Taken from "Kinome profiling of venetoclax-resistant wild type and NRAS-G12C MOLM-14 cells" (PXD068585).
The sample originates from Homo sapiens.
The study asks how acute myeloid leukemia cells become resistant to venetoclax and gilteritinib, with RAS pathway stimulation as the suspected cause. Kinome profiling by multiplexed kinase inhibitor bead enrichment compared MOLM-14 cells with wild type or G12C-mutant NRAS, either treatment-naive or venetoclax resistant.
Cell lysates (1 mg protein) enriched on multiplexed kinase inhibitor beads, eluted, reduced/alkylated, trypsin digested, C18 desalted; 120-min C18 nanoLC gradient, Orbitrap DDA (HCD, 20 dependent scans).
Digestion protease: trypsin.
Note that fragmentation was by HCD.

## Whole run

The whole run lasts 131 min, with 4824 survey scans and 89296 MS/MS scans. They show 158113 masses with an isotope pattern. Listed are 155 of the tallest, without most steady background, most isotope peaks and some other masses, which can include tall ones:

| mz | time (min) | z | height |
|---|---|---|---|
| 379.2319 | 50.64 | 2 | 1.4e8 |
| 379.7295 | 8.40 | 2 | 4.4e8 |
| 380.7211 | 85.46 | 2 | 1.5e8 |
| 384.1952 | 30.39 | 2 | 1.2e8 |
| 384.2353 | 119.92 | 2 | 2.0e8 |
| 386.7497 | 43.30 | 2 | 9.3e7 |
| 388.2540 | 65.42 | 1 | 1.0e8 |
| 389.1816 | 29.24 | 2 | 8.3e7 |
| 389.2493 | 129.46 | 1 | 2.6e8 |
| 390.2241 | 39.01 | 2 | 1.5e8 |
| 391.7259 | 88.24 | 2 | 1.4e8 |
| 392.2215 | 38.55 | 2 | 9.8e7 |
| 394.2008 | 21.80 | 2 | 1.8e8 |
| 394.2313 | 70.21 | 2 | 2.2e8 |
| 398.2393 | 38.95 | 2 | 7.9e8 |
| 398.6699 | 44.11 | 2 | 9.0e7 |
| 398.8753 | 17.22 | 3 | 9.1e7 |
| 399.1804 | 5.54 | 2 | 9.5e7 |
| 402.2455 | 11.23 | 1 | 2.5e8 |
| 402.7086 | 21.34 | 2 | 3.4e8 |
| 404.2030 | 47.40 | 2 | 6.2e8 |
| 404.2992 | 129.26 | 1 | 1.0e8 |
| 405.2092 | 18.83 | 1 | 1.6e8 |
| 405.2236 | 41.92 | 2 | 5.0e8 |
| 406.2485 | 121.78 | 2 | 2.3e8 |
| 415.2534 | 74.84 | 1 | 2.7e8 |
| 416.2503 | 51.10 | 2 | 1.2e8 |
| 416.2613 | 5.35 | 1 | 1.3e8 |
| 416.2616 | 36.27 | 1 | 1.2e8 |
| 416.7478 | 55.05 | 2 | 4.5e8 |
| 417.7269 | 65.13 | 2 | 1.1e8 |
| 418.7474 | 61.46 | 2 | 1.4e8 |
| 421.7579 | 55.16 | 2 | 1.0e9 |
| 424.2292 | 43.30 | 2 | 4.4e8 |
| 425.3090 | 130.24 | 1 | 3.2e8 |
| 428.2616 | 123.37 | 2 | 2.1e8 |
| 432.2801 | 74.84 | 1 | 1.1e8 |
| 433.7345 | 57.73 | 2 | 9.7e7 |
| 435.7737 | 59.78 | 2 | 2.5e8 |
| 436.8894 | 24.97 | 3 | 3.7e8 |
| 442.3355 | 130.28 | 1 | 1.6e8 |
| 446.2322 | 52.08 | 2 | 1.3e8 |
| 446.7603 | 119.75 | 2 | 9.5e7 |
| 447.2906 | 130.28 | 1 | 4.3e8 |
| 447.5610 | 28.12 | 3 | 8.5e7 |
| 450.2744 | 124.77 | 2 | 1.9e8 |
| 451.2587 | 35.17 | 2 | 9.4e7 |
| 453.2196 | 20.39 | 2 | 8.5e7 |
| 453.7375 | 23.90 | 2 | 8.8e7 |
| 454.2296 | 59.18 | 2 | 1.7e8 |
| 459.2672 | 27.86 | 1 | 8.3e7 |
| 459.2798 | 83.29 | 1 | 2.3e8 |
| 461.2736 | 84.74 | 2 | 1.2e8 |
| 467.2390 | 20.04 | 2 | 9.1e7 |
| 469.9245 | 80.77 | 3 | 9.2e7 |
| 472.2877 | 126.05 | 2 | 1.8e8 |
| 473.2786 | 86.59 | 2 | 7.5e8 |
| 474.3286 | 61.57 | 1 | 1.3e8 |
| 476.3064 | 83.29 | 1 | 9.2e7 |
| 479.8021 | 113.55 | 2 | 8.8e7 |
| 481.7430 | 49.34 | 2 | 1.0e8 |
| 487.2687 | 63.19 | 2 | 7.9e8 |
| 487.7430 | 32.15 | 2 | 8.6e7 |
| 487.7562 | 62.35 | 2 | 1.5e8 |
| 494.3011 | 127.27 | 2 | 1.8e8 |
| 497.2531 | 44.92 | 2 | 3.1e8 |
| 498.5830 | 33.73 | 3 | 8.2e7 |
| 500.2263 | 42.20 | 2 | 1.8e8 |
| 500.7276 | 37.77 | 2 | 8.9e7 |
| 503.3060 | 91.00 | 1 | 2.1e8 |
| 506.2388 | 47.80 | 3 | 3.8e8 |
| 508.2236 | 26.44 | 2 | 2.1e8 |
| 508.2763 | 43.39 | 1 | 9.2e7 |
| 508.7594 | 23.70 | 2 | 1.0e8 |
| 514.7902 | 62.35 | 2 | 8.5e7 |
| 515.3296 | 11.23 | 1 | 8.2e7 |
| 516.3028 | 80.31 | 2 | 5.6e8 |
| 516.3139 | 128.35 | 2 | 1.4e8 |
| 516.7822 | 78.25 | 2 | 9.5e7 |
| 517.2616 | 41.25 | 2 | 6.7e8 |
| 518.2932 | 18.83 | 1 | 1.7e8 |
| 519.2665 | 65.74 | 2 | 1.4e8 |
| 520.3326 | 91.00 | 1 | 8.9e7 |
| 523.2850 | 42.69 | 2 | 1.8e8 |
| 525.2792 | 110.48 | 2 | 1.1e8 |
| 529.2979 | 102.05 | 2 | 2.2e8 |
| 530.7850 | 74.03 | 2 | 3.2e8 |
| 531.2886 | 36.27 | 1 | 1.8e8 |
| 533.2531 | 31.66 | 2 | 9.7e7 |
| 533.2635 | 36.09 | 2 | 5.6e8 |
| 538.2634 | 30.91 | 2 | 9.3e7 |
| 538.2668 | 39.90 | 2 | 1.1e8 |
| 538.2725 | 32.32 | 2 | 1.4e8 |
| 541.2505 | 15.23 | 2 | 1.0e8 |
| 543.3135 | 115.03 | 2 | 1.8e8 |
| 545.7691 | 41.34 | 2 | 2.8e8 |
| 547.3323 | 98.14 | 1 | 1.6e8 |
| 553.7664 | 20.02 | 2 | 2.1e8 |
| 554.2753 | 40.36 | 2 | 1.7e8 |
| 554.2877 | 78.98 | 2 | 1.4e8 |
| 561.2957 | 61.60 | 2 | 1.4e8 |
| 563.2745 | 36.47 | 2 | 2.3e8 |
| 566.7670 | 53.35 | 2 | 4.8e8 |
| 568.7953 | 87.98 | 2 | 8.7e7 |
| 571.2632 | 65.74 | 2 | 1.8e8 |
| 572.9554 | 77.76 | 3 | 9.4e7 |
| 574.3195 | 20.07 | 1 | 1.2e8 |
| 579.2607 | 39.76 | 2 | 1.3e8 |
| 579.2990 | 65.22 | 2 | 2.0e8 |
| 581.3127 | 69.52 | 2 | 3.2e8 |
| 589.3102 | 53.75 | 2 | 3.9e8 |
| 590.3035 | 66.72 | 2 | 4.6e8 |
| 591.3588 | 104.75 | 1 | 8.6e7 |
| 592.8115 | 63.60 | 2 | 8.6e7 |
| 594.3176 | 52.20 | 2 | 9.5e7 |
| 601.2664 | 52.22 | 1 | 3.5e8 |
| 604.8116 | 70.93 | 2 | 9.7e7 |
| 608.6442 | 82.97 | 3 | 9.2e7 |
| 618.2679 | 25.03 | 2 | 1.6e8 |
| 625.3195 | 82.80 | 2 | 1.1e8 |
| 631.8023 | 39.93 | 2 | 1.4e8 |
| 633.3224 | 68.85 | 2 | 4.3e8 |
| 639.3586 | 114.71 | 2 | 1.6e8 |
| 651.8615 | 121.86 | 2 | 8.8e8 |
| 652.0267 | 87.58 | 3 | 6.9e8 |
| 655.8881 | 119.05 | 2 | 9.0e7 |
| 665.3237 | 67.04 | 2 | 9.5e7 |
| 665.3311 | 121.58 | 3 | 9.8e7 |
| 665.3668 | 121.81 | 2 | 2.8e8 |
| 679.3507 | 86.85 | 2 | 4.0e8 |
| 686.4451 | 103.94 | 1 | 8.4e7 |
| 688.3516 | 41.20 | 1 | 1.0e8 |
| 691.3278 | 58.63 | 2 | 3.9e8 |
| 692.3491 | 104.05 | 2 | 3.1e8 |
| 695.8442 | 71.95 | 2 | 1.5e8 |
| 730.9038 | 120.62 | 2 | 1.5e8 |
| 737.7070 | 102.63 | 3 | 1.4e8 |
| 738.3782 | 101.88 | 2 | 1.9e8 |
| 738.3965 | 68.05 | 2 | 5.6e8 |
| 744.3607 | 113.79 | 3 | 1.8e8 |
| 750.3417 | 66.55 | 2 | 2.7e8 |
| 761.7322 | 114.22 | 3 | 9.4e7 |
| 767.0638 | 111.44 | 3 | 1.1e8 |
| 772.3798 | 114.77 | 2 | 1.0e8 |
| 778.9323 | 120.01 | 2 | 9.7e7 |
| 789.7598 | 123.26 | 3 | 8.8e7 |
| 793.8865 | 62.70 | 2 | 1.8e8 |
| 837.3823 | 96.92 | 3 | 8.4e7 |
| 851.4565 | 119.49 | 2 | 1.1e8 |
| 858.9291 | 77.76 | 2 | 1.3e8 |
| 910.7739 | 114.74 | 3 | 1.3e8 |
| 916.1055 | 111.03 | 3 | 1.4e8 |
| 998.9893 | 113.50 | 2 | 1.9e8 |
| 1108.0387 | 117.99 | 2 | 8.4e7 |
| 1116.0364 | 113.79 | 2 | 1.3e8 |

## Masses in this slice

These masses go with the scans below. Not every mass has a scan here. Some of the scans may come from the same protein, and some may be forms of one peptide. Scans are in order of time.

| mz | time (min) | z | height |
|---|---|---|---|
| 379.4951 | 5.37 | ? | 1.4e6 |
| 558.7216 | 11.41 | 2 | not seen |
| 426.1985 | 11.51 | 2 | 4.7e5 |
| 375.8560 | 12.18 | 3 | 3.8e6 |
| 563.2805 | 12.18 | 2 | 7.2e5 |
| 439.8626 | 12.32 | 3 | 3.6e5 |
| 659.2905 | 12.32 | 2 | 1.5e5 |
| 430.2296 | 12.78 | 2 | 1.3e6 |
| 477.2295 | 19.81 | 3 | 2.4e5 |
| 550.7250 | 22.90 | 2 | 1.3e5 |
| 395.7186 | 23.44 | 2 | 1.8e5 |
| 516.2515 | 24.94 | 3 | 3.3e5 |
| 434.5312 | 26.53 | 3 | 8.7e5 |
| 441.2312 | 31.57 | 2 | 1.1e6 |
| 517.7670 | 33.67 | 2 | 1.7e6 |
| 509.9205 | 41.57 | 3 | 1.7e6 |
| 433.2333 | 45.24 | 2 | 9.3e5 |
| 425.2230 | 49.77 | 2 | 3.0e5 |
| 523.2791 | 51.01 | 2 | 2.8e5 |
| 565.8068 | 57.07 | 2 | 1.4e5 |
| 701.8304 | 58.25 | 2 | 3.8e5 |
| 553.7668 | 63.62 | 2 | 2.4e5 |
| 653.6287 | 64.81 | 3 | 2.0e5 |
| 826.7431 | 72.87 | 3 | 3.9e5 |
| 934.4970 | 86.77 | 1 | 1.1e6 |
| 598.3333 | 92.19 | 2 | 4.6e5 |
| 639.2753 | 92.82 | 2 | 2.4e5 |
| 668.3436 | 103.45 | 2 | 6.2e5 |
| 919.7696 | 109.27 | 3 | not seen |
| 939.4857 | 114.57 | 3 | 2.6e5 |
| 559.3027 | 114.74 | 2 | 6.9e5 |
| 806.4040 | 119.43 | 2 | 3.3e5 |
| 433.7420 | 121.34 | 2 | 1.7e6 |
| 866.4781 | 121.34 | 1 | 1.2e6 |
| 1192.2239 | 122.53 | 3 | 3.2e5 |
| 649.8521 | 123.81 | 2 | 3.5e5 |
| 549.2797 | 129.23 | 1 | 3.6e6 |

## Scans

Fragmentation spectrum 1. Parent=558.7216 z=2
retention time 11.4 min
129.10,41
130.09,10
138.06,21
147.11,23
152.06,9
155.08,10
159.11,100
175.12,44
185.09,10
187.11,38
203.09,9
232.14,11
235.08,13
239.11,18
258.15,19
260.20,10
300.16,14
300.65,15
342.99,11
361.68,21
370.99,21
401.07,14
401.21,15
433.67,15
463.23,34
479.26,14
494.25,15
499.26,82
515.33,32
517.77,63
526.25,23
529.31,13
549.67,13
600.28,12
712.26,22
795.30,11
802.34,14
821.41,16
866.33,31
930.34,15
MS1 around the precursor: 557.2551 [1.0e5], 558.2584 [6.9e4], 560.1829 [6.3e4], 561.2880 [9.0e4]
Peak assignments:
- 147.11: y1
- 712.26: y5
- 930.34: y7
- 187.11: b2
- 258.15: b3
- 129.10: y1-H2O
- 130.09: y1-NH3
- 795.30: y6-CH4SO
- 866.33: y7-CH4SO
- 159.11: a2
Assignment: SVAM(+15.99)C(+57.02)EM(+15.99)EK
Assignment confidence: firm, 99%
From: Rho-associated protein kinase 1 (ROCK1, Q13464)

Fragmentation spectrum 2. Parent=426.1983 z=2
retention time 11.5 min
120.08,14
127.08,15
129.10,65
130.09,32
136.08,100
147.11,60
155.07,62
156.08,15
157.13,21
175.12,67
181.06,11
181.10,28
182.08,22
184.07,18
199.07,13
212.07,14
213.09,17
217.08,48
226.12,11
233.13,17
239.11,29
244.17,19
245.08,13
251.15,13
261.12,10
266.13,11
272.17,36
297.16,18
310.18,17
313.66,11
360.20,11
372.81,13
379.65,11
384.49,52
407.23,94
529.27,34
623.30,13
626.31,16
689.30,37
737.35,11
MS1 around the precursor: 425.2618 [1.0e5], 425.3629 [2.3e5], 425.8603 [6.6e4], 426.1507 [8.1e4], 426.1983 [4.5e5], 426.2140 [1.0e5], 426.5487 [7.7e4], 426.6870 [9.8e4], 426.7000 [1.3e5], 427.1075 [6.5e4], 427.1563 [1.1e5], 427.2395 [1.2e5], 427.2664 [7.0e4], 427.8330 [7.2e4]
Peak assignments:
- 147.11: y1
- 310.18: y2
- 407.23: y3
- 623.30: y5
- 737.35: y6
- 129.10: y1-H2O
- 130.09: y1-NH3
- 212.07: b2-NH3
- 136.08: imm. Y
Assignment: NNTDPYK
Assignment confidence: firm, 99%
From: Nuclear pore complex protein Nup93 (NUP93, Q8N1F7)

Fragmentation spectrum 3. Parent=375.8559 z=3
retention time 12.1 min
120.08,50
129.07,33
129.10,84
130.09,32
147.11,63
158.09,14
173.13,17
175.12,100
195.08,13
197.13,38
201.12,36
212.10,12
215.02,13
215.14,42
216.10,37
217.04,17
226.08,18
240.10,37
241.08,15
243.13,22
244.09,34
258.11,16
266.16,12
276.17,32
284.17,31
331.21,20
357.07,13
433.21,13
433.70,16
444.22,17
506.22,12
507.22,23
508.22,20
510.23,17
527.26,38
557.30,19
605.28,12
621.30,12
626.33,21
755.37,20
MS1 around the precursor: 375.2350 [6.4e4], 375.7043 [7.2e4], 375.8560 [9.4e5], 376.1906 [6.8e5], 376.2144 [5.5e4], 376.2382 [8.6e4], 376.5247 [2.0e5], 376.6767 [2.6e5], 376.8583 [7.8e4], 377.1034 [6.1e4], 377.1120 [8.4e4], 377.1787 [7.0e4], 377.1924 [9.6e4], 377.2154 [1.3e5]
Peak assignments:
- 147.11: y1
- 284.17: y2
- 527.26: y4
- 626.33: y5
- 755.37: y6
- 243.13: b2
- 129.10: y1-H2O
- 130.09: y1-NH3
- 266.16: y2-H2O
- 510.23: y4-NH3
- 433.21: y7-H2O++
- 433.70: y7-NH3++
- 215.14: a2
Assignment: LEQEVNEHK
Assignment confidence: firm, 99%
From: Rho-associated protein kinase 1 (ROCK1, Q13464)

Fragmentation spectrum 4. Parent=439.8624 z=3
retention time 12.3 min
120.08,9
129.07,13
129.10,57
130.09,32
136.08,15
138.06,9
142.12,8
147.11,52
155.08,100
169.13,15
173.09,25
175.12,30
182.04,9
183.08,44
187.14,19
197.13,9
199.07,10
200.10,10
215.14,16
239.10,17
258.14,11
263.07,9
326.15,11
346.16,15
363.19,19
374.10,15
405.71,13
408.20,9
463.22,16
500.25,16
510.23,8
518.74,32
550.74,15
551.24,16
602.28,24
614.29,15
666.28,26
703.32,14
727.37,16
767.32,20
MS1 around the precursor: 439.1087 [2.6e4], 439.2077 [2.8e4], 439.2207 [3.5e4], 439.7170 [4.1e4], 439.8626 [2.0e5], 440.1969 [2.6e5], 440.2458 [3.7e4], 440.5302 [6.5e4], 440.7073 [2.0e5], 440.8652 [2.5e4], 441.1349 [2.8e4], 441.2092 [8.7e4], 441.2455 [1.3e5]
Peak assignments:
- 147.11: y1
- 363.19: y3
- 500.25: y4
- 614.29: y5
- 727.37: y6
- 129.10: y1-H2O
- 130.09: y1-NH3
- 258.14: y2-H2O
- 346.16: y3-NH3
- 550.74: y9-NH3++
- 183.08: b2-H2O
- 173.09: a2
- 551.24: y9-NH3++ iso1
Assignment: EAQDM(+15.99)LNHSEK
Assignment confidence: firm, 99%
From: Rho-associated protein kinase 1 (ROCK1, Q13464)

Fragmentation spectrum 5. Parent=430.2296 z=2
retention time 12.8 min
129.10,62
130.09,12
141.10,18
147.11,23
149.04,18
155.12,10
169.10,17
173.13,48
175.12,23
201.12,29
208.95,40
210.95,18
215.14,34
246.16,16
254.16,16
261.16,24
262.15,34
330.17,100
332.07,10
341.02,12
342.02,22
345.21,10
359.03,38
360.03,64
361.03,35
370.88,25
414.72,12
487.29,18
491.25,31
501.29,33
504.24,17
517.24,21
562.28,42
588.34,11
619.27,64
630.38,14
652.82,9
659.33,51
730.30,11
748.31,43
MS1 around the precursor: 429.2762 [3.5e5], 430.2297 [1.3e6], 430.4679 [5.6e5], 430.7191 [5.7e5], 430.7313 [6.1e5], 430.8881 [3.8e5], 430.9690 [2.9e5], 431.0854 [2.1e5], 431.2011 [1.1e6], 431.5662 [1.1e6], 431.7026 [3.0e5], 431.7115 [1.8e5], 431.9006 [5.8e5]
Peak assignments:
- 147.11: y1
- 261.16: y2
- 491.25: y4
- 562.28: y5
- 659.33: y6
- 330.17: y6++
- 201.12: b2
- 129.10: y1-H2O
- 130.09: y1-NH3
- 173.13: a2
Assignment: LSPATENK
Assignment confidence: firm, 99%
From: Nuclear pore complex protein Nup93 (NUP93, Q8N1F7)

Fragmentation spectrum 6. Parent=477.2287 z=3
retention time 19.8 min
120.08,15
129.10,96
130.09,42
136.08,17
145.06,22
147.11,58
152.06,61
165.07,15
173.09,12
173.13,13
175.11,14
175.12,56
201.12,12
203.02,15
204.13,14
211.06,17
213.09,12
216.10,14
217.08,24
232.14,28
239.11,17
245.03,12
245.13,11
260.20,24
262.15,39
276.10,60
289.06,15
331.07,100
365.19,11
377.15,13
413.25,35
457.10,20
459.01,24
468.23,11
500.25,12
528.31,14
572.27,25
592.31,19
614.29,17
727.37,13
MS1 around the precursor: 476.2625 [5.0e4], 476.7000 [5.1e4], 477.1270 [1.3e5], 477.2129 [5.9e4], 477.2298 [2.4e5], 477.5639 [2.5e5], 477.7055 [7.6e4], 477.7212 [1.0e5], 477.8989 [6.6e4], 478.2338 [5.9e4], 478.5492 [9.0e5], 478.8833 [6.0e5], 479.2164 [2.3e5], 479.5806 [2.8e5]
Relative to scan 4, this peptide measures about 112.10 Da heavier. The peaks in common include scan 4's y1, y4, y5 and y6.
Peak assignments:
- 147.11: y1
- 500.25: y4
- 614.29: y5
- 727.37: y6
- 572.27: b5
- 129.10: y1-H2O
- 130.09: y1-NH3
- 173.09: y3-H2O++
Assignment: KEAQDMLNHSEK
Assignment confidence: good, 90%
From: Rho-associated protein kinase 1 (ROCK1, Q13464)

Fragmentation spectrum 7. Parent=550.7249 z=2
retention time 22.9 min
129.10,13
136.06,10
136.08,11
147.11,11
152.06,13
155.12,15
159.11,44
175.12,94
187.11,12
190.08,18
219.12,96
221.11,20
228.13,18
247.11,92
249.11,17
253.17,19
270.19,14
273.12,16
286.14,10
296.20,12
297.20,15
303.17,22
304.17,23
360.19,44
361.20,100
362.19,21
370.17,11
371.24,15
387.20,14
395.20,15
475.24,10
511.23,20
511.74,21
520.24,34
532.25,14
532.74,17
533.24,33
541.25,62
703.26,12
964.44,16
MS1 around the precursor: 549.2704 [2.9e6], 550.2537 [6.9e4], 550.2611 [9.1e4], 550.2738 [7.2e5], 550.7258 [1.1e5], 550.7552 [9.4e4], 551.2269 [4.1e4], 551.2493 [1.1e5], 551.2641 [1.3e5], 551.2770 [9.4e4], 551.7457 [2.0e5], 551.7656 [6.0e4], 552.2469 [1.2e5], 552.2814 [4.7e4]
Peak assignments:
- 147.11: y1
- 187.11: b2
- 129.10: y1-H2O
- 159.11: a2
Assignment: SVAM(+15.99)C(+57.02)EMEK
Assignment confidence: tentative, 55%
Could also be: SVAMC(+57.02)EM(+15.99)EK [speculative, 35%]
Too few site-determining ions to place the modification firmly.
From: Rho-associated protein kinase 1 (ROCK1, Q13464)

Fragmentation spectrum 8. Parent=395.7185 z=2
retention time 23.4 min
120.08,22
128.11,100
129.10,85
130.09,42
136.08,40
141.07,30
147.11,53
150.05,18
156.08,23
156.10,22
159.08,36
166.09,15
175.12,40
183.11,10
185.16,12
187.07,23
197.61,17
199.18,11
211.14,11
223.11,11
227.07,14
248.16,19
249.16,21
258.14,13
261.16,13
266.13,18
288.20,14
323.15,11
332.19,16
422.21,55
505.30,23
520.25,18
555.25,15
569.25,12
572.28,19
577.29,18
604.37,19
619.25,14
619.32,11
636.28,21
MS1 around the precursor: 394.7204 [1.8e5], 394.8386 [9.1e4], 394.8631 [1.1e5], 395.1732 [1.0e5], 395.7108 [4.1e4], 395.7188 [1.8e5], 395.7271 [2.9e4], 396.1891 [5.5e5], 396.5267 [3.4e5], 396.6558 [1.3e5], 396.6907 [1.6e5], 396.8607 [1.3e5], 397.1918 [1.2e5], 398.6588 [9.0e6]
Peak assignments:
- 147.11: y1
- 248.16: y2
- 505.30: y5
- 604.37: y6
- 187.07: b2
- 129.10: y1-H2O
- 130.09: y1-NH3
- 159.08: a2
- 258.14: a3
Assignment: GEVSGLTK
Assignment confidence: good, 95%
From: Threonylcarbamoyladenosine tRNA methylthiotransferase (CDKAL1, Q5VV42)

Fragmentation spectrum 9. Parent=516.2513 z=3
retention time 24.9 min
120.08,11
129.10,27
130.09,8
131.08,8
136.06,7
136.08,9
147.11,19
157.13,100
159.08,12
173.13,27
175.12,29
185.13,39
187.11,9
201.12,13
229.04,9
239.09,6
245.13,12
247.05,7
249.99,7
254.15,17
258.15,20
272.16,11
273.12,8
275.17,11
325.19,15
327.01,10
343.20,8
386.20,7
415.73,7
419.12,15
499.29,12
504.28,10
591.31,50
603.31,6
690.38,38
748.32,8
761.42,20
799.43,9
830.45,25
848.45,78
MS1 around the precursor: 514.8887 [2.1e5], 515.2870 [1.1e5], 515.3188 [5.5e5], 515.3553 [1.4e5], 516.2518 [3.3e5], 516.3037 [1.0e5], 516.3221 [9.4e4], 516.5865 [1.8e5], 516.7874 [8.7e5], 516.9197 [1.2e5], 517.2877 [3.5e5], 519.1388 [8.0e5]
Peak assignments:
- 147.11: y1
- 603.31: y5
- 799.43: y7
- 343.20: b3
- 748.32: b6
- 129.10: y1-H2O
- 130.09: y1-NH3
- 258.15: y2-H2O
- 325.19: b3-H2O
Assignment: KDVEM(+15.99)EPVQQAEK
Assignment confidence: good, 90%
From: Rho-associated protein kinase 1 (ROCK1, Q13464)

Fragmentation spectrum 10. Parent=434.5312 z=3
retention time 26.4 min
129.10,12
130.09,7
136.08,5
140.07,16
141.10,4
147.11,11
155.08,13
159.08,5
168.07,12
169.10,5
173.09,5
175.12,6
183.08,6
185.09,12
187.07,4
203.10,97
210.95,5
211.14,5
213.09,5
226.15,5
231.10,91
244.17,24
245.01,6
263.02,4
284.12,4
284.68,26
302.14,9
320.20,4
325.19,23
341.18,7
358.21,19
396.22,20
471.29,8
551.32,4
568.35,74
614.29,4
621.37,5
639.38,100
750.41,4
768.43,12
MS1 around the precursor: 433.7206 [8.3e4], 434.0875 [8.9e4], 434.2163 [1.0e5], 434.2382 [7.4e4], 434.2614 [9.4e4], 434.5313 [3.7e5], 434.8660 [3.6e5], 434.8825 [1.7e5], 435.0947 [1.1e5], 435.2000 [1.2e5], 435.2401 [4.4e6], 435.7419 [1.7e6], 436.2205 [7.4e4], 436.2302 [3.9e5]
Peak assignments:
- 147.11: y1
- 614.29: y5
- 129.10: y1-H2O
- 130.09: y1-NH3
- 183.08: b2-H2O
- 173.09: a2
Assignment: EAQDMLNHSEK
Assignment confidence: tentative, 60%
From: Rho-associated protein kinase 1 (ROCK1, Q13464), if the peptide is right

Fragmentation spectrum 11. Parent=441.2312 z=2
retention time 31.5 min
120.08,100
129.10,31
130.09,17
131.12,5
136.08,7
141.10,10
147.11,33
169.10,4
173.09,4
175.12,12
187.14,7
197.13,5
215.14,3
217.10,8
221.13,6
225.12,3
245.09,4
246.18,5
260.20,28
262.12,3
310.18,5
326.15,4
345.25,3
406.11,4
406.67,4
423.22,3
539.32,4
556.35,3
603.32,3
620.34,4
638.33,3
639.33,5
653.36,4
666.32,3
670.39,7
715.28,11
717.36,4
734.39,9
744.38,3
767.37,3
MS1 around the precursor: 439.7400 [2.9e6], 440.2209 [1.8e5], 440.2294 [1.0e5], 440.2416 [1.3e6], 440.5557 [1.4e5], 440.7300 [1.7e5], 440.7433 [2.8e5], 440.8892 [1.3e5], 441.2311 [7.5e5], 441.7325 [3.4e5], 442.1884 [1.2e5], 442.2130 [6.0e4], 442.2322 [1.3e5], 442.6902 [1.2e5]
Peak assignments:
- 147.11: y1
- 246.18: y2
- 345.25: y3
- 620.34: y5
- 734.39: y6
- 262.12: b2
- 129.10: y1-H2O
- 130.09: y1-NH3
- 556.35: y5-CH4SO
- 603.32: y5-NH3
- 670.39: y6-CH4SO
- 717.36: y6-NH3
- 245.09: b2-NH3
- 120.08: imm. F
Assignment: FNQM(+15.99)VVK
Assignment confidence: firm, 99%
From: Rho-associated protein kinase 1 (ROCK1, Q13464)

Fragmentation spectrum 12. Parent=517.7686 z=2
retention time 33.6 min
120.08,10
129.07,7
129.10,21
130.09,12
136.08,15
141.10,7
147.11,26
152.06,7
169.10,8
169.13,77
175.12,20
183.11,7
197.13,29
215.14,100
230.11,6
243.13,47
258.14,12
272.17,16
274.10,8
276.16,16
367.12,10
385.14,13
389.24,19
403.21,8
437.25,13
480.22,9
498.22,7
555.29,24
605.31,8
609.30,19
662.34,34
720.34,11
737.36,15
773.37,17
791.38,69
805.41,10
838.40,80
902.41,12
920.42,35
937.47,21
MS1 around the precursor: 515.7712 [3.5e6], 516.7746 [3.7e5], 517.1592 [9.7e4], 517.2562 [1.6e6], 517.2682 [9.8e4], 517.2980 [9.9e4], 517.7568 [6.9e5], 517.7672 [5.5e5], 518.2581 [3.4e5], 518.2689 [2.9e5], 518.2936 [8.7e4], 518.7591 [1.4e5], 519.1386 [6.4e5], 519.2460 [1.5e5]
Peak assignments:
- 175.12: y1
- 437.25: y3
- 609.30: y5
- 737.36: y6
- 838.40: y7
- 937.47: y8
- 197.13: b2
- 720.34: y6-NH3
- 169.13: a2
- 136.08: imm. Y
Assignment: PVTQGDVYR
Assignment confidence: firm, 99%
From: Rho-associated protein kinase 1 (ROCK1, Q13464)

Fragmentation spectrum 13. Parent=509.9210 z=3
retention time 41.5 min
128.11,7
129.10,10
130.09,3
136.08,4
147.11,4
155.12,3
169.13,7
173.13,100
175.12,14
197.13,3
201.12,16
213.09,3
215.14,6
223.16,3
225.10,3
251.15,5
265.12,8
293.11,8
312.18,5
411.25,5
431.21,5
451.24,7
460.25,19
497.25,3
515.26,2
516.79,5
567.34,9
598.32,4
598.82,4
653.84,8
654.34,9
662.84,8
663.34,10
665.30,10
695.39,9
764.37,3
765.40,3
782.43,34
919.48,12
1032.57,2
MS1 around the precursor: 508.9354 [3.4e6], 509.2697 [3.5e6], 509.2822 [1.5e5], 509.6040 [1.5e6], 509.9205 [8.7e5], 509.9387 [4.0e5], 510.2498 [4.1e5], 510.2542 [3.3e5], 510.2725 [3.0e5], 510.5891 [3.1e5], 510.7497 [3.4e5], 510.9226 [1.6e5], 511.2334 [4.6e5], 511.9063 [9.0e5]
Peak assignments:
- 147.11: y1
- 129.10: y1-H2O
- 130.09: y1-NH3
- 215.14: a2
Assignment: LEEQLHNEM(+15.99)QLK
Assignment confidence: tentative, 60%
From: Rho-associated protein kinase 1 (ROCK1, Q13464), if the peptide is right
Looks chimeric with: TVEYLHSQGVVHR, 3+, precursor 508.94. Ions: y1 175.12, b2 201.12, y2 312.18, y3 411.25, y5 567.34, y6 695.39, y7 782.43, y8 919.48, y9 1032.57

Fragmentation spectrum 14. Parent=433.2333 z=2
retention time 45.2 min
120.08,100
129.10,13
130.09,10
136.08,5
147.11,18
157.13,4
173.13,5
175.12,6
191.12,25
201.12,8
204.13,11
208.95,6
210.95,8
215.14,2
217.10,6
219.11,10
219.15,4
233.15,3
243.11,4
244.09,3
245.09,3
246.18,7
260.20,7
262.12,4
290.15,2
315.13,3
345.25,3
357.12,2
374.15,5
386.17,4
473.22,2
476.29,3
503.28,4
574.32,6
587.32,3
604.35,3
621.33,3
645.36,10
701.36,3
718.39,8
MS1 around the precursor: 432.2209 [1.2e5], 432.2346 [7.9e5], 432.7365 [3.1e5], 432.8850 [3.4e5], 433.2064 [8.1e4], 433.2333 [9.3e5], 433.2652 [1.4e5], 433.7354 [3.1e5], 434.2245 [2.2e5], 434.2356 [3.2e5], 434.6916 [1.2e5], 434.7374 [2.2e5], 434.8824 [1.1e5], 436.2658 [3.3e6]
Relative to scan 11, this peptide measures about 16.00 Da lighter. Shared peaks include scan 11's b2, y1, y2 and y3. Moved by the same mass: scan 11's y5 to 604.35, y6 to 718.39.
Peak assignments:
- 147.11: y1
- 246.18: y2
- 345.25: y3
- 476.29: y4
- 604.35: y5
- 718.39: y6
- 262.12: b2
- 129.10: y1-H2O
- 130.09: y1-NH3
- 587.32: y5-NH3
- 701.36: y6-NH3
- 245.09: b2-NH3
- 243.11: internal NQ
- 374.15: internal NQM
- 473.22: internal NQMV
- 120.08: imm. F
Assignment: FNQMVVK
Assignment confidence: firm, 99%
From: Rho-associated protein kinase 1 (ROCK1, Q13464)

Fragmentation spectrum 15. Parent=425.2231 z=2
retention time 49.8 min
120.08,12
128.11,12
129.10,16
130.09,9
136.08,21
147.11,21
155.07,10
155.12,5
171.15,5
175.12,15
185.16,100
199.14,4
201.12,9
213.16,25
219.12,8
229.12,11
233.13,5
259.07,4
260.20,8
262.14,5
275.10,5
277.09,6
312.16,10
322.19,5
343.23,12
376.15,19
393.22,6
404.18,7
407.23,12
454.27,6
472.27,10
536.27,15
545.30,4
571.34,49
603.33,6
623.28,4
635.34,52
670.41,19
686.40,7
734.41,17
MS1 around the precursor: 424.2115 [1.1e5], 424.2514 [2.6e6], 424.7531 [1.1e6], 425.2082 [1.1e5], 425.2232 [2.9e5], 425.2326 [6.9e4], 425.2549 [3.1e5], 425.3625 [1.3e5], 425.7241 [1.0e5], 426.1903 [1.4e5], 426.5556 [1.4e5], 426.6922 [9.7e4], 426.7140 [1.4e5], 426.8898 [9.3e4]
Peak assignments:
- 147.11: y1
- 262.14: y2
- 603.33: y5
- 129.10: y1-H2O
- 130.09: y1-NH3
- 219.12: a2
- 393.22: p-CH4SO++
Assignment: M(+15.99)VLDIDK
Assignment confidence: fair, 65%
From: Rho-associated protein kinase 1 (ROCK1, Q13464) (or a close relative), if the peptide is right

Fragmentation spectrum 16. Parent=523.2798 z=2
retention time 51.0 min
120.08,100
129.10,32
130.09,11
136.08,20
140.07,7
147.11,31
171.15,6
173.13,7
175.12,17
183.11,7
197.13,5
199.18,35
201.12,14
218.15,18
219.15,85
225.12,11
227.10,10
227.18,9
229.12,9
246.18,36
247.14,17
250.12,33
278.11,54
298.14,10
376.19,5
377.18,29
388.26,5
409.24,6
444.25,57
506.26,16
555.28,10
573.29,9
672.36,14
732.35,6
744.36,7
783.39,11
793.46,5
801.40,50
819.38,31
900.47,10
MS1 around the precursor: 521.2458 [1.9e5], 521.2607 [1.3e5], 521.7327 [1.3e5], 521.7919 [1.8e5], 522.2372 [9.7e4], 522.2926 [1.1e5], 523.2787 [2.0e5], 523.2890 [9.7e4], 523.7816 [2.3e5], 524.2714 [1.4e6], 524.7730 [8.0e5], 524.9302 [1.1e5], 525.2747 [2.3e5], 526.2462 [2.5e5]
Peak assignments:
- 147.11: y1
- 218.15: y2
- 732.35: y6
- 819.38: y7
- 227.18: b2
- 129.10: y1-H2O
- 130.09: y1-NH3
- 201.12: y2-NH3
- 199.18: a2
Assignment: LLSEQQEAK
Assignment confidence: firm, 98%
From: Leucine-rich repeat-containing protein 37B (LRRC37B, Q96QE4)

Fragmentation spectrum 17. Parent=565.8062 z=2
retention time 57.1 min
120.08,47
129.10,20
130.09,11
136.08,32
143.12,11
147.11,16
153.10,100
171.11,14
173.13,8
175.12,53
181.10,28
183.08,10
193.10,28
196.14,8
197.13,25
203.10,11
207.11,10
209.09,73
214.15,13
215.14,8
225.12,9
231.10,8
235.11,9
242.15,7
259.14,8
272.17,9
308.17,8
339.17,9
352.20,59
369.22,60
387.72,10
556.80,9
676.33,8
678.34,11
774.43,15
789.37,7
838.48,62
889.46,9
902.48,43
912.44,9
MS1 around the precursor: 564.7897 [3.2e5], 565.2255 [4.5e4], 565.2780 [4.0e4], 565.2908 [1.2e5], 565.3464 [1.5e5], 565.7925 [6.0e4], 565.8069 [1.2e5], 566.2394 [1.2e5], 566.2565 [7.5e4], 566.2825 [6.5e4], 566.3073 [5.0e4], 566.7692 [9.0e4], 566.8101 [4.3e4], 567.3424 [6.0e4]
Peak assignments:
- 147.11: y1
- 774.43: y8
- 387.72: y8++
- 889.46: y9
- 242.15: b2
- 129.10: y1-H2O
- 130.09: y1-NH3
- 225.12: b2-NH3
- 339.17: b3-H2O
- 214.15: a2
- 556.80: p-H2O++
Assignment: QLDPTASISAK
Assignment confidence: fair, 75%
From: Non-selective voltage-gated ion channel VDAC2 (VDAC2, P45880), if the peptide is right

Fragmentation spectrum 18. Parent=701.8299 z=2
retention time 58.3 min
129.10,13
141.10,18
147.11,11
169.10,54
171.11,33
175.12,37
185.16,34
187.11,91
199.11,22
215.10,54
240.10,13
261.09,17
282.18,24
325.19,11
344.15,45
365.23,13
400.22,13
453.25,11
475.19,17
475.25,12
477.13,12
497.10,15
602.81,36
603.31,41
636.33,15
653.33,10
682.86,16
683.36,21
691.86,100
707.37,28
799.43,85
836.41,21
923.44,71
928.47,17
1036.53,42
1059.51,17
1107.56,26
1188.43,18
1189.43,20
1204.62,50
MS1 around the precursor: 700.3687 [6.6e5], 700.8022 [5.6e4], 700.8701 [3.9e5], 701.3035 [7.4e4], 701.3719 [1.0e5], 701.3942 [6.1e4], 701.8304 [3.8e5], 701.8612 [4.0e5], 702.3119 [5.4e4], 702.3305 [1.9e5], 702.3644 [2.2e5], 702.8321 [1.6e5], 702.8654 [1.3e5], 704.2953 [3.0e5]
Relative to scan 9, this peptide measures about 144.09 Da lighter. The peaks in common include that scan's y1, y5 and y7.
Peak assignments:
- 147.11: y1
- 475.25: y4
- 603.31: y5
- 799.43: y7
- 400.22: y7++
- 928.47: y8
- 1059.51: y9
- 215.10: b2
- 344.15: b3
- 475.19: b4
- 129.10: y1-H2O
- 187.11: a2
- 325.19: internal PVQ
- 453.25: internal PVQQ
- 653.33: internal PVQQAE
Assignment: DVEMEPVQQAEK
Assignment confidence: firm, 99%
From: Rho-associated protein kinase 1 (ROCK1, Q13464)

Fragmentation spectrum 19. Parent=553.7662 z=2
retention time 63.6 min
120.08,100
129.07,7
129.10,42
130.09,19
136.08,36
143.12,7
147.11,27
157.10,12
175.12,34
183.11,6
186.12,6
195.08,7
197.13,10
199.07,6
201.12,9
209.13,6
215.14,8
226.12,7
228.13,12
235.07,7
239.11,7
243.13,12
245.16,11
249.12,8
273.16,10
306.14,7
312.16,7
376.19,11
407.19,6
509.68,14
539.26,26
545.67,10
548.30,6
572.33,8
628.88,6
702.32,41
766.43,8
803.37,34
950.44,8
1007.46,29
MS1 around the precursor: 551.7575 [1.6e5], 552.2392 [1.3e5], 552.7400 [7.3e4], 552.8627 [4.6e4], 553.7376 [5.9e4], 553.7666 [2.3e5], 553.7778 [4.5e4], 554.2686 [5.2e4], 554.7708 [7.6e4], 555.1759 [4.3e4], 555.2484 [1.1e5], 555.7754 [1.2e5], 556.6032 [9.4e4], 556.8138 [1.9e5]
Peak assignments:
- 175.12: y1
- 376.19: y3
- 539.26: y4
- 702.32: y5
- 803.37: y6
- 950.44: y7
- 1007.46: y8
- 157.10: b2
- 129.10: a2
- 249.12: internal FT
- 306.14: internal GFT
- 120.08: imm. F
- 136.08: imm. Y
Assignment: VGFTYYSNR
Assignment confidence: firm, 99%
From: Rho-associated protein kinase 1 (ROCK1, Q13464)

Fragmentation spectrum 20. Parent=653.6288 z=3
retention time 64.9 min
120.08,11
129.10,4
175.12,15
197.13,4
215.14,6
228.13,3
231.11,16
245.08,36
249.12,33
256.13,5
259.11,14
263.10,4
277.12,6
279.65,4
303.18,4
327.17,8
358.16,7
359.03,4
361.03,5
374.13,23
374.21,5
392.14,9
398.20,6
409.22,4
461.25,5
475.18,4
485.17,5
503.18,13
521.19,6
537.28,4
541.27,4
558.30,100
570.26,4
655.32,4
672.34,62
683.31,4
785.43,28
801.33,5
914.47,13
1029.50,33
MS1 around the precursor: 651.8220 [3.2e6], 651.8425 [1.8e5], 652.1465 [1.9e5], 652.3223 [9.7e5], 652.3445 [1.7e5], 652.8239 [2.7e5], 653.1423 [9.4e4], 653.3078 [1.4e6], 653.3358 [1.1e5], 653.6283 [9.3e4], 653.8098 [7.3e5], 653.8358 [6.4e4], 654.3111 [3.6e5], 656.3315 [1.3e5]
Peak assignments:
- 175.12: y1
- 801.33: y6
- 215.14: a2
Assignment: ELNDM(+15.99)QAQLVEEC(+57.02)AHR
Assignment confidence: tentative, 60%
From: Rho-associated protein kinase 1 (ROCK1, Q13464), if the peptide is right
Looks chimeric with: EFDELNPSAQR, 2+, precursor 653.31. Ions: b2 277.12, y2 303.18, y3 374.21, b3 392.14, y4 461.25, b4 521.19, y5 558.30, y6 672.34, y7 785.43, y8 914.47, y9 1029.50

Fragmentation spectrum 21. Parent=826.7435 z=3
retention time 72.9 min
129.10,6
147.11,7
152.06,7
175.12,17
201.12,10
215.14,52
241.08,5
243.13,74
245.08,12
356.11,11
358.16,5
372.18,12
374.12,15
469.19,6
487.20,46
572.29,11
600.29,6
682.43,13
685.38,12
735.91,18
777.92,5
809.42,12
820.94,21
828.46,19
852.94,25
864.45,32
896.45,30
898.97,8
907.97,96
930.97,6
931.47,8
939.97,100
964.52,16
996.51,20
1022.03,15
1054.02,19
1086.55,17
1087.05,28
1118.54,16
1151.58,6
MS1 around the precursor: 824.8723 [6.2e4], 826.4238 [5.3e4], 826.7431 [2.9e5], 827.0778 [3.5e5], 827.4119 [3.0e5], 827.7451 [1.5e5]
Peak assignments:
- 175.12: y1
- 682.43: y6
- 685.38: y13++
- 735.91: y14++
- 809.42: y15++
- 852.94: y16++
- 896.45: y17++
- 939.97: y18++
- 996.51: y19++
- 1054.02: y20++
- 1118.54: y21++
- 243.13: b2
- 372.18: b3
- 487.20: b4
- 600.29: b5
- 820.94: y16-CH4SO++
- 864.45: y17-CH4SO++
- 907.97: y18-CH4SO++
- 930.97: y18-H2O++
- 964.52: y19-CH4SO++
- 1022.03: y20-CH4SO++
- 1086.55: y21-CH4SO++
- 469.19: b4-H2O
- 215.14: a2
- 572.29: a5
- 201.12: internal IS
- 245.08: internal ED
- 356.11: internal EED-H2O
- 358.16: internal EDI
- 374.12: internal EED
- 931.47: y18-H2O++ iso1
- 1087.05: y21-CH4SO++ iso1
Assignment: LEEDISSSM(+15.99)TNSTAASRPPVTLR
Assignment confidence: firm, 99%
From: Poly(rC)-binding protein 2 (PCBP2, Q15366)

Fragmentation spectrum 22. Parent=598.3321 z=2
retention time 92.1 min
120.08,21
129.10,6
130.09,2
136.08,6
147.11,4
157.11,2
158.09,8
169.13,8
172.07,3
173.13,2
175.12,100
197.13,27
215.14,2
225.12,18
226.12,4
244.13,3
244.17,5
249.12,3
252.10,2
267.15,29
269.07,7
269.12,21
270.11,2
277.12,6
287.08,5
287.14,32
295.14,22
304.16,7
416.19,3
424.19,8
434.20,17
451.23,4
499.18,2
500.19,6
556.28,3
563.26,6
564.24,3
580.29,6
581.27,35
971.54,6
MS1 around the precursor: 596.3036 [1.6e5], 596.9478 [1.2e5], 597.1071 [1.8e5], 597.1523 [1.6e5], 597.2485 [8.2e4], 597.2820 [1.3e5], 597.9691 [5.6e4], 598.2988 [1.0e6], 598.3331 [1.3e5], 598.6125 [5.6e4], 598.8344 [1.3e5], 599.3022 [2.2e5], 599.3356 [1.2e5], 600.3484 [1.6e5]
Peak assignments: none
Assignment: unidentified

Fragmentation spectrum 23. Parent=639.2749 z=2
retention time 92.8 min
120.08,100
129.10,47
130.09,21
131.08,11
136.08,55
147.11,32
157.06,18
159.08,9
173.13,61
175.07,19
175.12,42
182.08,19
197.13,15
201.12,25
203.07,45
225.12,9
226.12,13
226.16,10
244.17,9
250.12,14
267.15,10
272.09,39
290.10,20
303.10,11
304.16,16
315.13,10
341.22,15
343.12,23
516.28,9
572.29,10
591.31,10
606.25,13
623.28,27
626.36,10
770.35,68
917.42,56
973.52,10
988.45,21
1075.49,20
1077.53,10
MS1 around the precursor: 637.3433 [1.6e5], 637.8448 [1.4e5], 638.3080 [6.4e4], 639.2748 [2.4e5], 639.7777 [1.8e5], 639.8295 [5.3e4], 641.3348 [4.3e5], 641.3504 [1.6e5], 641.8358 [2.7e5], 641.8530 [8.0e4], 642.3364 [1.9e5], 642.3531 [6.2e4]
Peak assignments:
- 175.12: y1
- 304.16: y2
- 623.28: y4
- 770.35: y5
- 917.42: y6
- 988.45: y7
- 1075.49: y8
- 203.07: b2
- 290.10: b3
- 606.25: y4-NH3
- 272.09: b3-H2O
- 343.12: b4-H2O
- 175.07: a2
- 131.08: internal SA-CO
- 159.08: internal SA
- 120.08: imm. F
Assignment: SDSAFFW(+3.99)EER
Assignment confidence: good, 90%
From: Rho-associated protein kinase 1 (ROCK1, Q13464) (or a close relative)

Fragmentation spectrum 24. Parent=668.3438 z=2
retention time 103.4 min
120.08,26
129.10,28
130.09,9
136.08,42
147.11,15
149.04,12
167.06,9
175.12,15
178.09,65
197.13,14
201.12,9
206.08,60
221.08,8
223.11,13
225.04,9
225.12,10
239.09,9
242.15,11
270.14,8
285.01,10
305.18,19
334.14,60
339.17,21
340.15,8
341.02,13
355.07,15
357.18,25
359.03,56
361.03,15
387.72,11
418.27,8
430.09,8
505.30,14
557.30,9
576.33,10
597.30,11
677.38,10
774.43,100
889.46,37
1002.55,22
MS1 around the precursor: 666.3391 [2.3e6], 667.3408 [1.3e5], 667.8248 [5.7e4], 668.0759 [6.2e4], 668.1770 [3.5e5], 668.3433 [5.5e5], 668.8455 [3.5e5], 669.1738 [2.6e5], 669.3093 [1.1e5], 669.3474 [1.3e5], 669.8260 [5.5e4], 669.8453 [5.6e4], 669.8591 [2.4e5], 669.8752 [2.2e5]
Peak assignments:
- 147.11: y1
- 305.18: y3
- 418.27: y4
- 505.30: y5
- 576.33: y6
- 677.38: y7
- 774.43: y8
- 387.72: y8++
- 889.46: y9
- 1002.55: y10
- 206.08: b1
- 334.14: b2
- 129.10: y1-H2O
- 130.09: y1-NH3
- 201.12: y2-NH3
- 557.30: y11-NH3++
- 178.09: a1
- 242.15: internal QL
- 270.14: internal PTA
- 357.18: internal QLD
- 136.08: imm. Y
Assignment: (+42.01)-YQLDPTASISAK
Assignment confidence: good, 90%
From: Non-selective voltage-gated ion channel VDAC2 (VDAC2, P45880)

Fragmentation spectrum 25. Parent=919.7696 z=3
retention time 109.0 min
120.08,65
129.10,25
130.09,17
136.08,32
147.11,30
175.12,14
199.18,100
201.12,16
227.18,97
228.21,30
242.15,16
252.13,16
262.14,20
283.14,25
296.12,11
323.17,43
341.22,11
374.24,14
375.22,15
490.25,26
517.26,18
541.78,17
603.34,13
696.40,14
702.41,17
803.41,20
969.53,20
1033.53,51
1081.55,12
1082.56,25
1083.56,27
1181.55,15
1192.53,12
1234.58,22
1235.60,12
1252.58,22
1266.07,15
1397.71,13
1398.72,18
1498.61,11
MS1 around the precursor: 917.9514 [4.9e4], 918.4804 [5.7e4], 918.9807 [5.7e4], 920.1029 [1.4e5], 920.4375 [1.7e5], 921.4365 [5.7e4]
Peak assignments:
- 147.11: y1
- 262.14: y2
- 375.22: y3
- 490.25: y4
- 603.34: y5
- 702.41: y6
- 1033.53: y9
- 517.26: y9++
- 1234.58: y11
- 1192.53: y20++
- 1266.07: y21++
- 227.18: b2
- 374.24: b3
- 129.10: y1-H2O
- 130.09: y1-NH3
- 969.53: y9-CH4SO
- 199.18: a2
- 120.08: imm. F
- 136.08: imm. Y
Assignment: ILFYNDEQDKEQSNPSM(+15.99)VLDIDK
Assignment confidence: good, 90%
From: Rho-associated protein kinase 1 (ROCK1, Q13464)

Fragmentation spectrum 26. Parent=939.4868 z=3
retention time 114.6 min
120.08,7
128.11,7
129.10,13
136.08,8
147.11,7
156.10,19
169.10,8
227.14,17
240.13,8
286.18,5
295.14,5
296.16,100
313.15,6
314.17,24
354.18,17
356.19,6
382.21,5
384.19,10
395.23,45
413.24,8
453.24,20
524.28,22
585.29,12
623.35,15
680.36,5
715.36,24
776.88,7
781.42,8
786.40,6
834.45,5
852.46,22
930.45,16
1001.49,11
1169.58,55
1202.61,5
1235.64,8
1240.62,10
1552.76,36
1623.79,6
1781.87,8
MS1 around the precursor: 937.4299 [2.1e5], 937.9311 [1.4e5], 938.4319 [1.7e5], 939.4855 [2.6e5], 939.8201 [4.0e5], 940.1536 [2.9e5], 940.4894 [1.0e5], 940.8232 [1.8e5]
Peak assignments:
- 147.11: y1
- 715.36: y7
- 786.40: y8
- 930.45: y10
- 1001.49: y11
- 1169.58: y13
- 585.29: y13++
- 1240.62: y14
- 1552.76: y18
- 776.88: y18++
- 1623.79: y19
- 1781.87: y21
- 1202.61: y29++
- 156.10: b1
- 227.14: b2
- 314.17: b3
- 413.24: b4
- 129.10: y1-H2O
- 296.16: b3-H2O
- 395.23: b4-H2O
- 128.11: a1
- 286.18: a3
- 169.10: internal PA
- 240.13: internal AAP
- 313.15: internal APGS
- 354.18: internal PAGGA
- 384.19: internal PGSAA
- 453.24: internal PAGGAV
Assignment: (+42.01)-LASVPAGGAVAVSAAPGSAAPAAGSAPAAAEEK
Assignment confidence: tentative, 40%
From: Large ribosomal subunit protein P2 (RPLP2, P05387), if the peptide is right

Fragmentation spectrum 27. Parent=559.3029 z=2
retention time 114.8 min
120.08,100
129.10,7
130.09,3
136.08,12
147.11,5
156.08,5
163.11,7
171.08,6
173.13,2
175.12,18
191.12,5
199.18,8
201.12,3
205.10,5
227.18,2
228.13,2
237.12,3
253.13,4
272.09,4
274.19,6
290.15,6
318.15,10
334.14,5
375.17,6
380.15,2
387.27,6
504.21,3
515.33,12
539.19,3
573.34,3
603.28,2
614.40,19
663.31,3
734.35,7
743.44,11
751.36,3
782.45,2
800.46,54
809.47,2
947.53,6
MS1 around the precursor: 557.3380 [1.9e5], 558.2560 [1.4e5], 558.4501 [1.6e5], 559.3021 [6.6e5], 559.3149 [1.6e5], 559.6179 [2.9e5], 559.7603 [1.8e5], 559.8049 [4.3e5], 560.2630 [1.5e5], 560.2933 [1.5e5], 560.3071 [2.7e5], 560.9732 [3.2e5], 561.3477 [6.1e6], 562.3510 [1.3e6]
Peak assignments:
- 175.12: y1
- 274.19: y2
- 387.27: y3
- 515.33: y4
- 614.40: y5
- 743.44: y6
- 800.46: y7
- 947.53: y8
- 171.08: b2
- 318.15: b3
- 375.17: b4
- 504.21: b5
- 782.45: y7-H2O
- 290.15: a3
- 205.10: internal FG
- 228.13: internal VQ
- 334.14: internal FGE
- 120.08: imm. F
Assignment: (+42.01)-GAFGEVQLVR
Assignment confidence: good, 85%
From: Rho-associated protein kinase 1 (ROCK1, Q13464) (or a close relative)

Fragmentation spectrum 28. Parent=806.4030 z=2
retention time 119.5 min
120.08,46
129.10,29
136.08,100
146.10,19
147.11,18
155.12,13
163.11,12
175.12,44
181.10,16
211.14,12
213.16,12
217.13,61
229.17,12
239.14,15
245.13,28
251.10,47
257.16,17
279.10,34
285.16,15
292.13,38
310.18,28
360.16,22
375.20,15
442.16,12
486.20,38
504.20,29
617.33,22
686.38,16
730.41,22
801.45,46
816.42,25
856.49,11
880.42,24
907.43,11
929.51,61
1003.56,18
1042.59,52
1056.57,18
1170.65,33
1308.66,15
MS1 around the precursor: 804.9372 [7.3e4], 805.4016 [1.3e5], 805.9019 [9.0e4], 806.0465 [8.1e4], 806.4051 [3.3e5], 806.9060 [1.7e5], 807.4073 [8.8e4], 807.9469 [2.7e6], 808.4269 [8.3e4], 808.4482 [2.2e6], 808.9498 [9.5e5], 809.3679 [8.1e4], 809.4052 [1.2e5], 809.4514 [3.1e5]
Peak assignments:
- 175.12: y1
- 375.20: y3
- 617.33: y5
- 730.41: y6
- 801.45: y7
- 929.51: y8
- 1042.59: y9
- 1170.65: y10
- 279.10: b2
- 442.16: b3
- 251.10: a2
- 292.13: internal YQ
- 136.08: imm. Y
Assignment: DYYQLQAILEAER
Assignment confidence: firm, 99%
From: Rho-associated protein kinase 1 (ROCK1, Q13464)

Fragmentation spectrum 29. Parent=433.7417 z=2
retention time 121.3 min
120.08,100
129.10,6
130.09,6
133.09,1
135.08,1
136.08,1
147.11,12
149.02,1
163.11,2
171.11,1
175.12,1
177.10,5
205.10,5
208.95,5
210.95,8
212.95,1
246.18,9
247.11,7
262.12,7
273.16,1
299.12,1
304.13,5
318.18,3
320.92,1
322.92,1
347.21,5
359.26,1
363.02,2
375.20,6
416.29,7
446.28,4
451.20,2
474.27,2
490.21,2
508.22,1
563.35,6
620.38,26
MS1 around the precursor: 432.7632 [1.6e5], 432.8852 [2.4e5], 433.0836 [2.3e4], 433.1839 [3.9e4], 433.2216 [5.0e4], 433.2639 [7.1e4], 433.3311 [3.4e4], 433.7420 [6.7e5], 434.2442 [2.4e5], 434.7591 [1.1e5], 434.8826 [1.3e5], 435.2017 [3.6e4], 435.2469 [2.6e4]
Peak assignments:
- 147.11: y1
- 246.18: y2
- 359.26: y3
- 416.29: y4
- 563.35: y5
- 620.38: y6
- 247.11: b2
- 304.13: b3
- 451.20: b4
- 508.22: b5
- 129.10: y1-H2O
- 130.09: y1-NH3
- 490.21: b5-H2O
- 171.11: internal GL
- 177.10: internal FG-CO
- 205.10: internal FG
- 262.12: internal GFG
- 318.18: internal FGL
- 375.20: internal GFGL
- 120.08: imm. F
Assignment: (+42.01)-GFGFGLVK
Assignment confidence: good, 85%
From: Non-selective voltage-gated ion channel VDAC2 (VDAC2, P45880)

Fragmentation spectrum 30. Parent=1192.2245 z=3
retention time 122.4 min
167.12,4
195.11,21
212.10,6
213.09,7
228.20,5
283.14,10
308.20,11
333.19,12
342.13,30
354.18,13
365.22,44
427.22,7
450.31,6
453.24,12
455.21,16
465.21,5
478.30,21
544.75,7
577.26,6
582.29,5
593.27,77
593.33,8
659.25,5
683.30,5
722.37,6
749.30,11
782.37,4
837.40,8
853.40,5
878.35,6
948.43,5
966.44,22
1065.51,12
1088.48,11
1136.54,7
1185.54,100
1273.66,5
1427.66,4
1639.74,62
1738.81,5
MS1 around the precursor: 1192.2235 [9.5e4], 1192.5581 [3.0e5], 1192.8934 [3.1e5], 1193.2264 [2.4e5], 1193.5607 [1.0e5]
Peak assignments: none
Assignment: no reliable match

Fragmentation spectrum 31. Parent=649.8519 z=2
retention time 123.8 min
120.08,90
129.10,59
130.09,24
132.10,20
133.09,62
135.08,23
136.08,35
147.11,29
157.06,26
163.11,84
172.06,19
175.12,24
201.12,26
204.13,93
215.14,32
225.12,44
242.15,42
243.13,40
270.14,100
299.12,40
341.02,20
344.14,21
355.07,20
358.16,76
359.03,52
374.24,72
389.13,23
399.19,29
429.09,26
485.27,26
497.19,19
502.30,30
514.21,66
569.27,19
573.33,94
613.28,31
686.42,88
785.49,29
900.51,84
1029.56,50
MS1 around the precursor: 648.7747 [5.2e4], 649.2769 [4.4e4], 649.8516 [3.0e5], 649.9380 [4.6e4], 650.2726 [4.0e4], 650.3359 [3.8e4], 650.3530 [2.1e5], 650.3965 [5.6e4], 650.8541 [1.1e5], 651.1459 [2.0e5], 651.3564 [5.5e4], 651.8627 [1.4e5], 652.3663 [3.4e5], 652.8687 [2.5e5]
Peak assignments:
- 147.11: y1
- 204.13: y2
- 374.24: y4
- 502.30: y5
- 573.33: y6
- 686.42: y7
- 785.49: y8
- 900.51: y9
- 1029.56: y10
- 157.06: b1
- 270.14: b2
- 399.19: b3
- 514.21: b4
- 613.28: b5
- 129.10: y1-H2O
- 130.09: y1-NH3
- 485.27: y5-NH3
- 497.19: b4-NH3
- 242.15: a2
- 215.14: internal IE-CO
- 225.12: internal IE-H2O
- 243.13: internal IE
- 344.14: internal EDV
- 358.16: internal IED
Assignment: (+42.01)-NIEDVIAQGIGK
Assignment confidence: good, 90%
From: Large ribosomal subunit protein P2 (RPLP2, P05387)

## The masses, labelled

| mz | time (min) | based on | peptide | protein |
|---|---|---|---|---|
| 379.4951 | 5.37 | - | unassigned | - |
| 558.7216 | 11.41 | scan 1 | SVAM(+15.99)C(+57.02)EM(+15.99)EK | ROCK1 |
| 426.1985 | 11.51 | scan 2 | NNTDPYK | NUP93 |
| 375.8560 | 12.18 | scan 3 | LEQEVNEHK | ROCK1 |
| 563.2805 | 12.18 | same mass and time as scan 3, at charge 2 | LEQEVNEHK | ROCK1 |
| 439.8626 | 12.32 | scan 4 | EAQDM(+15.99)LNHSEK | ROCK1 |
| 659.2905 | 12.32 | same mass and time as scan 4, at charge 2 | EAQDM(+15.99)LNHSEK | ROCK1 |
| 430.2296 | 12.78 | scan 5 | LSPATENK | NUP93 |
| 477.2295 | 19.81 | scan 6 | KEAQDMLNHSEK | ROCK1 |
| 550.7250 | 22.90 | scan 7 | SVAM(+15.99)C(+57.02)EMEK (site uncertain) | ROCK1 |
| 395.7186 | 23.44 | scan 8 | GEVSGLTK | CDKAL1 |
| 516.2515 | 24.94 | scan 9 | KDVEM(+15.99)EPVQQAEK | ROCK1 |
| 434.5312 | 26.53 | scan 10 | EAQDMLNHSEK (uncertain) | ROCK1, if the peptide is right |
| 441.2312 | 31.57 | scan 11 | FNQM(+15.99)VVK | ROCK1 |
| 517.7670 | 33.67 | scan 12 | PVTQGDVYR | ROCK1 |
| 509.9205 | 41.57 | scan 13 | LEEQLHNEM(+15.99)QLK (uncertain) | ROCK1, if the peptide is right |
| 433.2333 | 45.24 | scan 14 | FNQMVVK | ROCK1 |
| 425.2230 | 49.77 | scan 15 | M(+15.99)VLDIDK (uncertain) | ROCK1 (or a close relative), if the peptide is right |
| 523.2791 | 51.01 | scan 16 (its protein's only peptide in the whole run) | LLSEQQEAK | LRRC37B (rests on one peptide) |
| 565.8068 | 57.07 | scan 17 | QLDPTASISAK (uncertain) | VDAC2, if the peptide is right |
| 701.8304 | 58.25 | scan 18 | DVEMEPVQQAEK | ROCK1 |
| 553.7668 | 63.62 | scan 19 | VGFTYYSNR | ROCK1 |
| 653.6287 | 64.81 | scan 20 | ELNDM(+15.99)QAQLVEEC(+57.02)AHR (uncertain) | ROCK1, if the peptide is right |
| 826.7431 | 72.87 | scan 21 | LEEDISSSM(+15.99)TNSTAASRPPVTLR | PCBP2 |
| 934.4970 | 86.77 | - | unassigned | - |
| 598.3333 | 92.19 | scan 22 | unassigned | - |
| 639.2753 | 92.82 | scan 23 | SDSAFFW(+3.99)EER | ROCK1 (or a close relative) |
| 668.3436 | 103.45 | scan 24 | (+42.01)-YQLDPTASISAK | VDAC2 |
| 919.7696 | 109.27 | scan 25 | ILFYNDEQDKEQSNPSM(+15.99)VLDIDK | ROCK1 |
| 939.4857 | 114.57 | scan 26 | (+42.01)-LASVPAGGAVAVSAAPGSAAPAAGSAPAAAEEK (only a guess) | RPLP2, if the peptide is right |
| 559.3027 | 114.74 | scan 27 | (+42.01)-GAFGEVQLVR | ROCK1 (or a close relative) |
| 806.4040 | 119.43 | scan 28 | DYYQLQAILEAER | ROCK1 |
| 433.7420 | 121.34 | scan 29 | (+42.01)-GFGFGLVK | VDAC2 |
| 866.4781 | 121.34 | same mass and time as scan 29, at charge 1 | (+42.01)-GFGFGLVK | VDAC2 |
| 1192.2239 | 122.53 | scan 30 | unassigned | - |
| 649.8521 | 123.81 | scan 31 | (+42.01)-NIEDVIAQGIGK | RPLP2 |
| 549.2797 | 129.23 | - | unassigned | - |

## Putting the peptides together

- Scans 1, 3, 4, 6, 7, 9, 11, 12, 14, 18, 19, 23, 25, 27 and 28: 13 peptides of Rho-associated protein kinase 1 (ROCK1, Q13464). These scans cover residues 85-94, 116-125, 395-403, 602-614, 653-664, 684-692, 710-718, 1048-1054, 1150-1172, 1178-1186 and 1208-1220 of its 1354 residues. 2 of the peptides could also come from a close relative. Scans 10, 13, 15 and 20 may belong here too.
- Scans 2 and 5: 2 peptides of Nuclear pore complex protein Nup93 (NUP93, Q8N1F7). These scans cover residues 363-370 and 381-387 of its 819 residues.
- Scans 24 and 29: 2 peptides of Non-selective voltage-gated ion channel VDAC2 (VDAC2, P45880). These scans cover residues 32-39 and 236-247 of its 294 residues. Scan 17 may belong here too.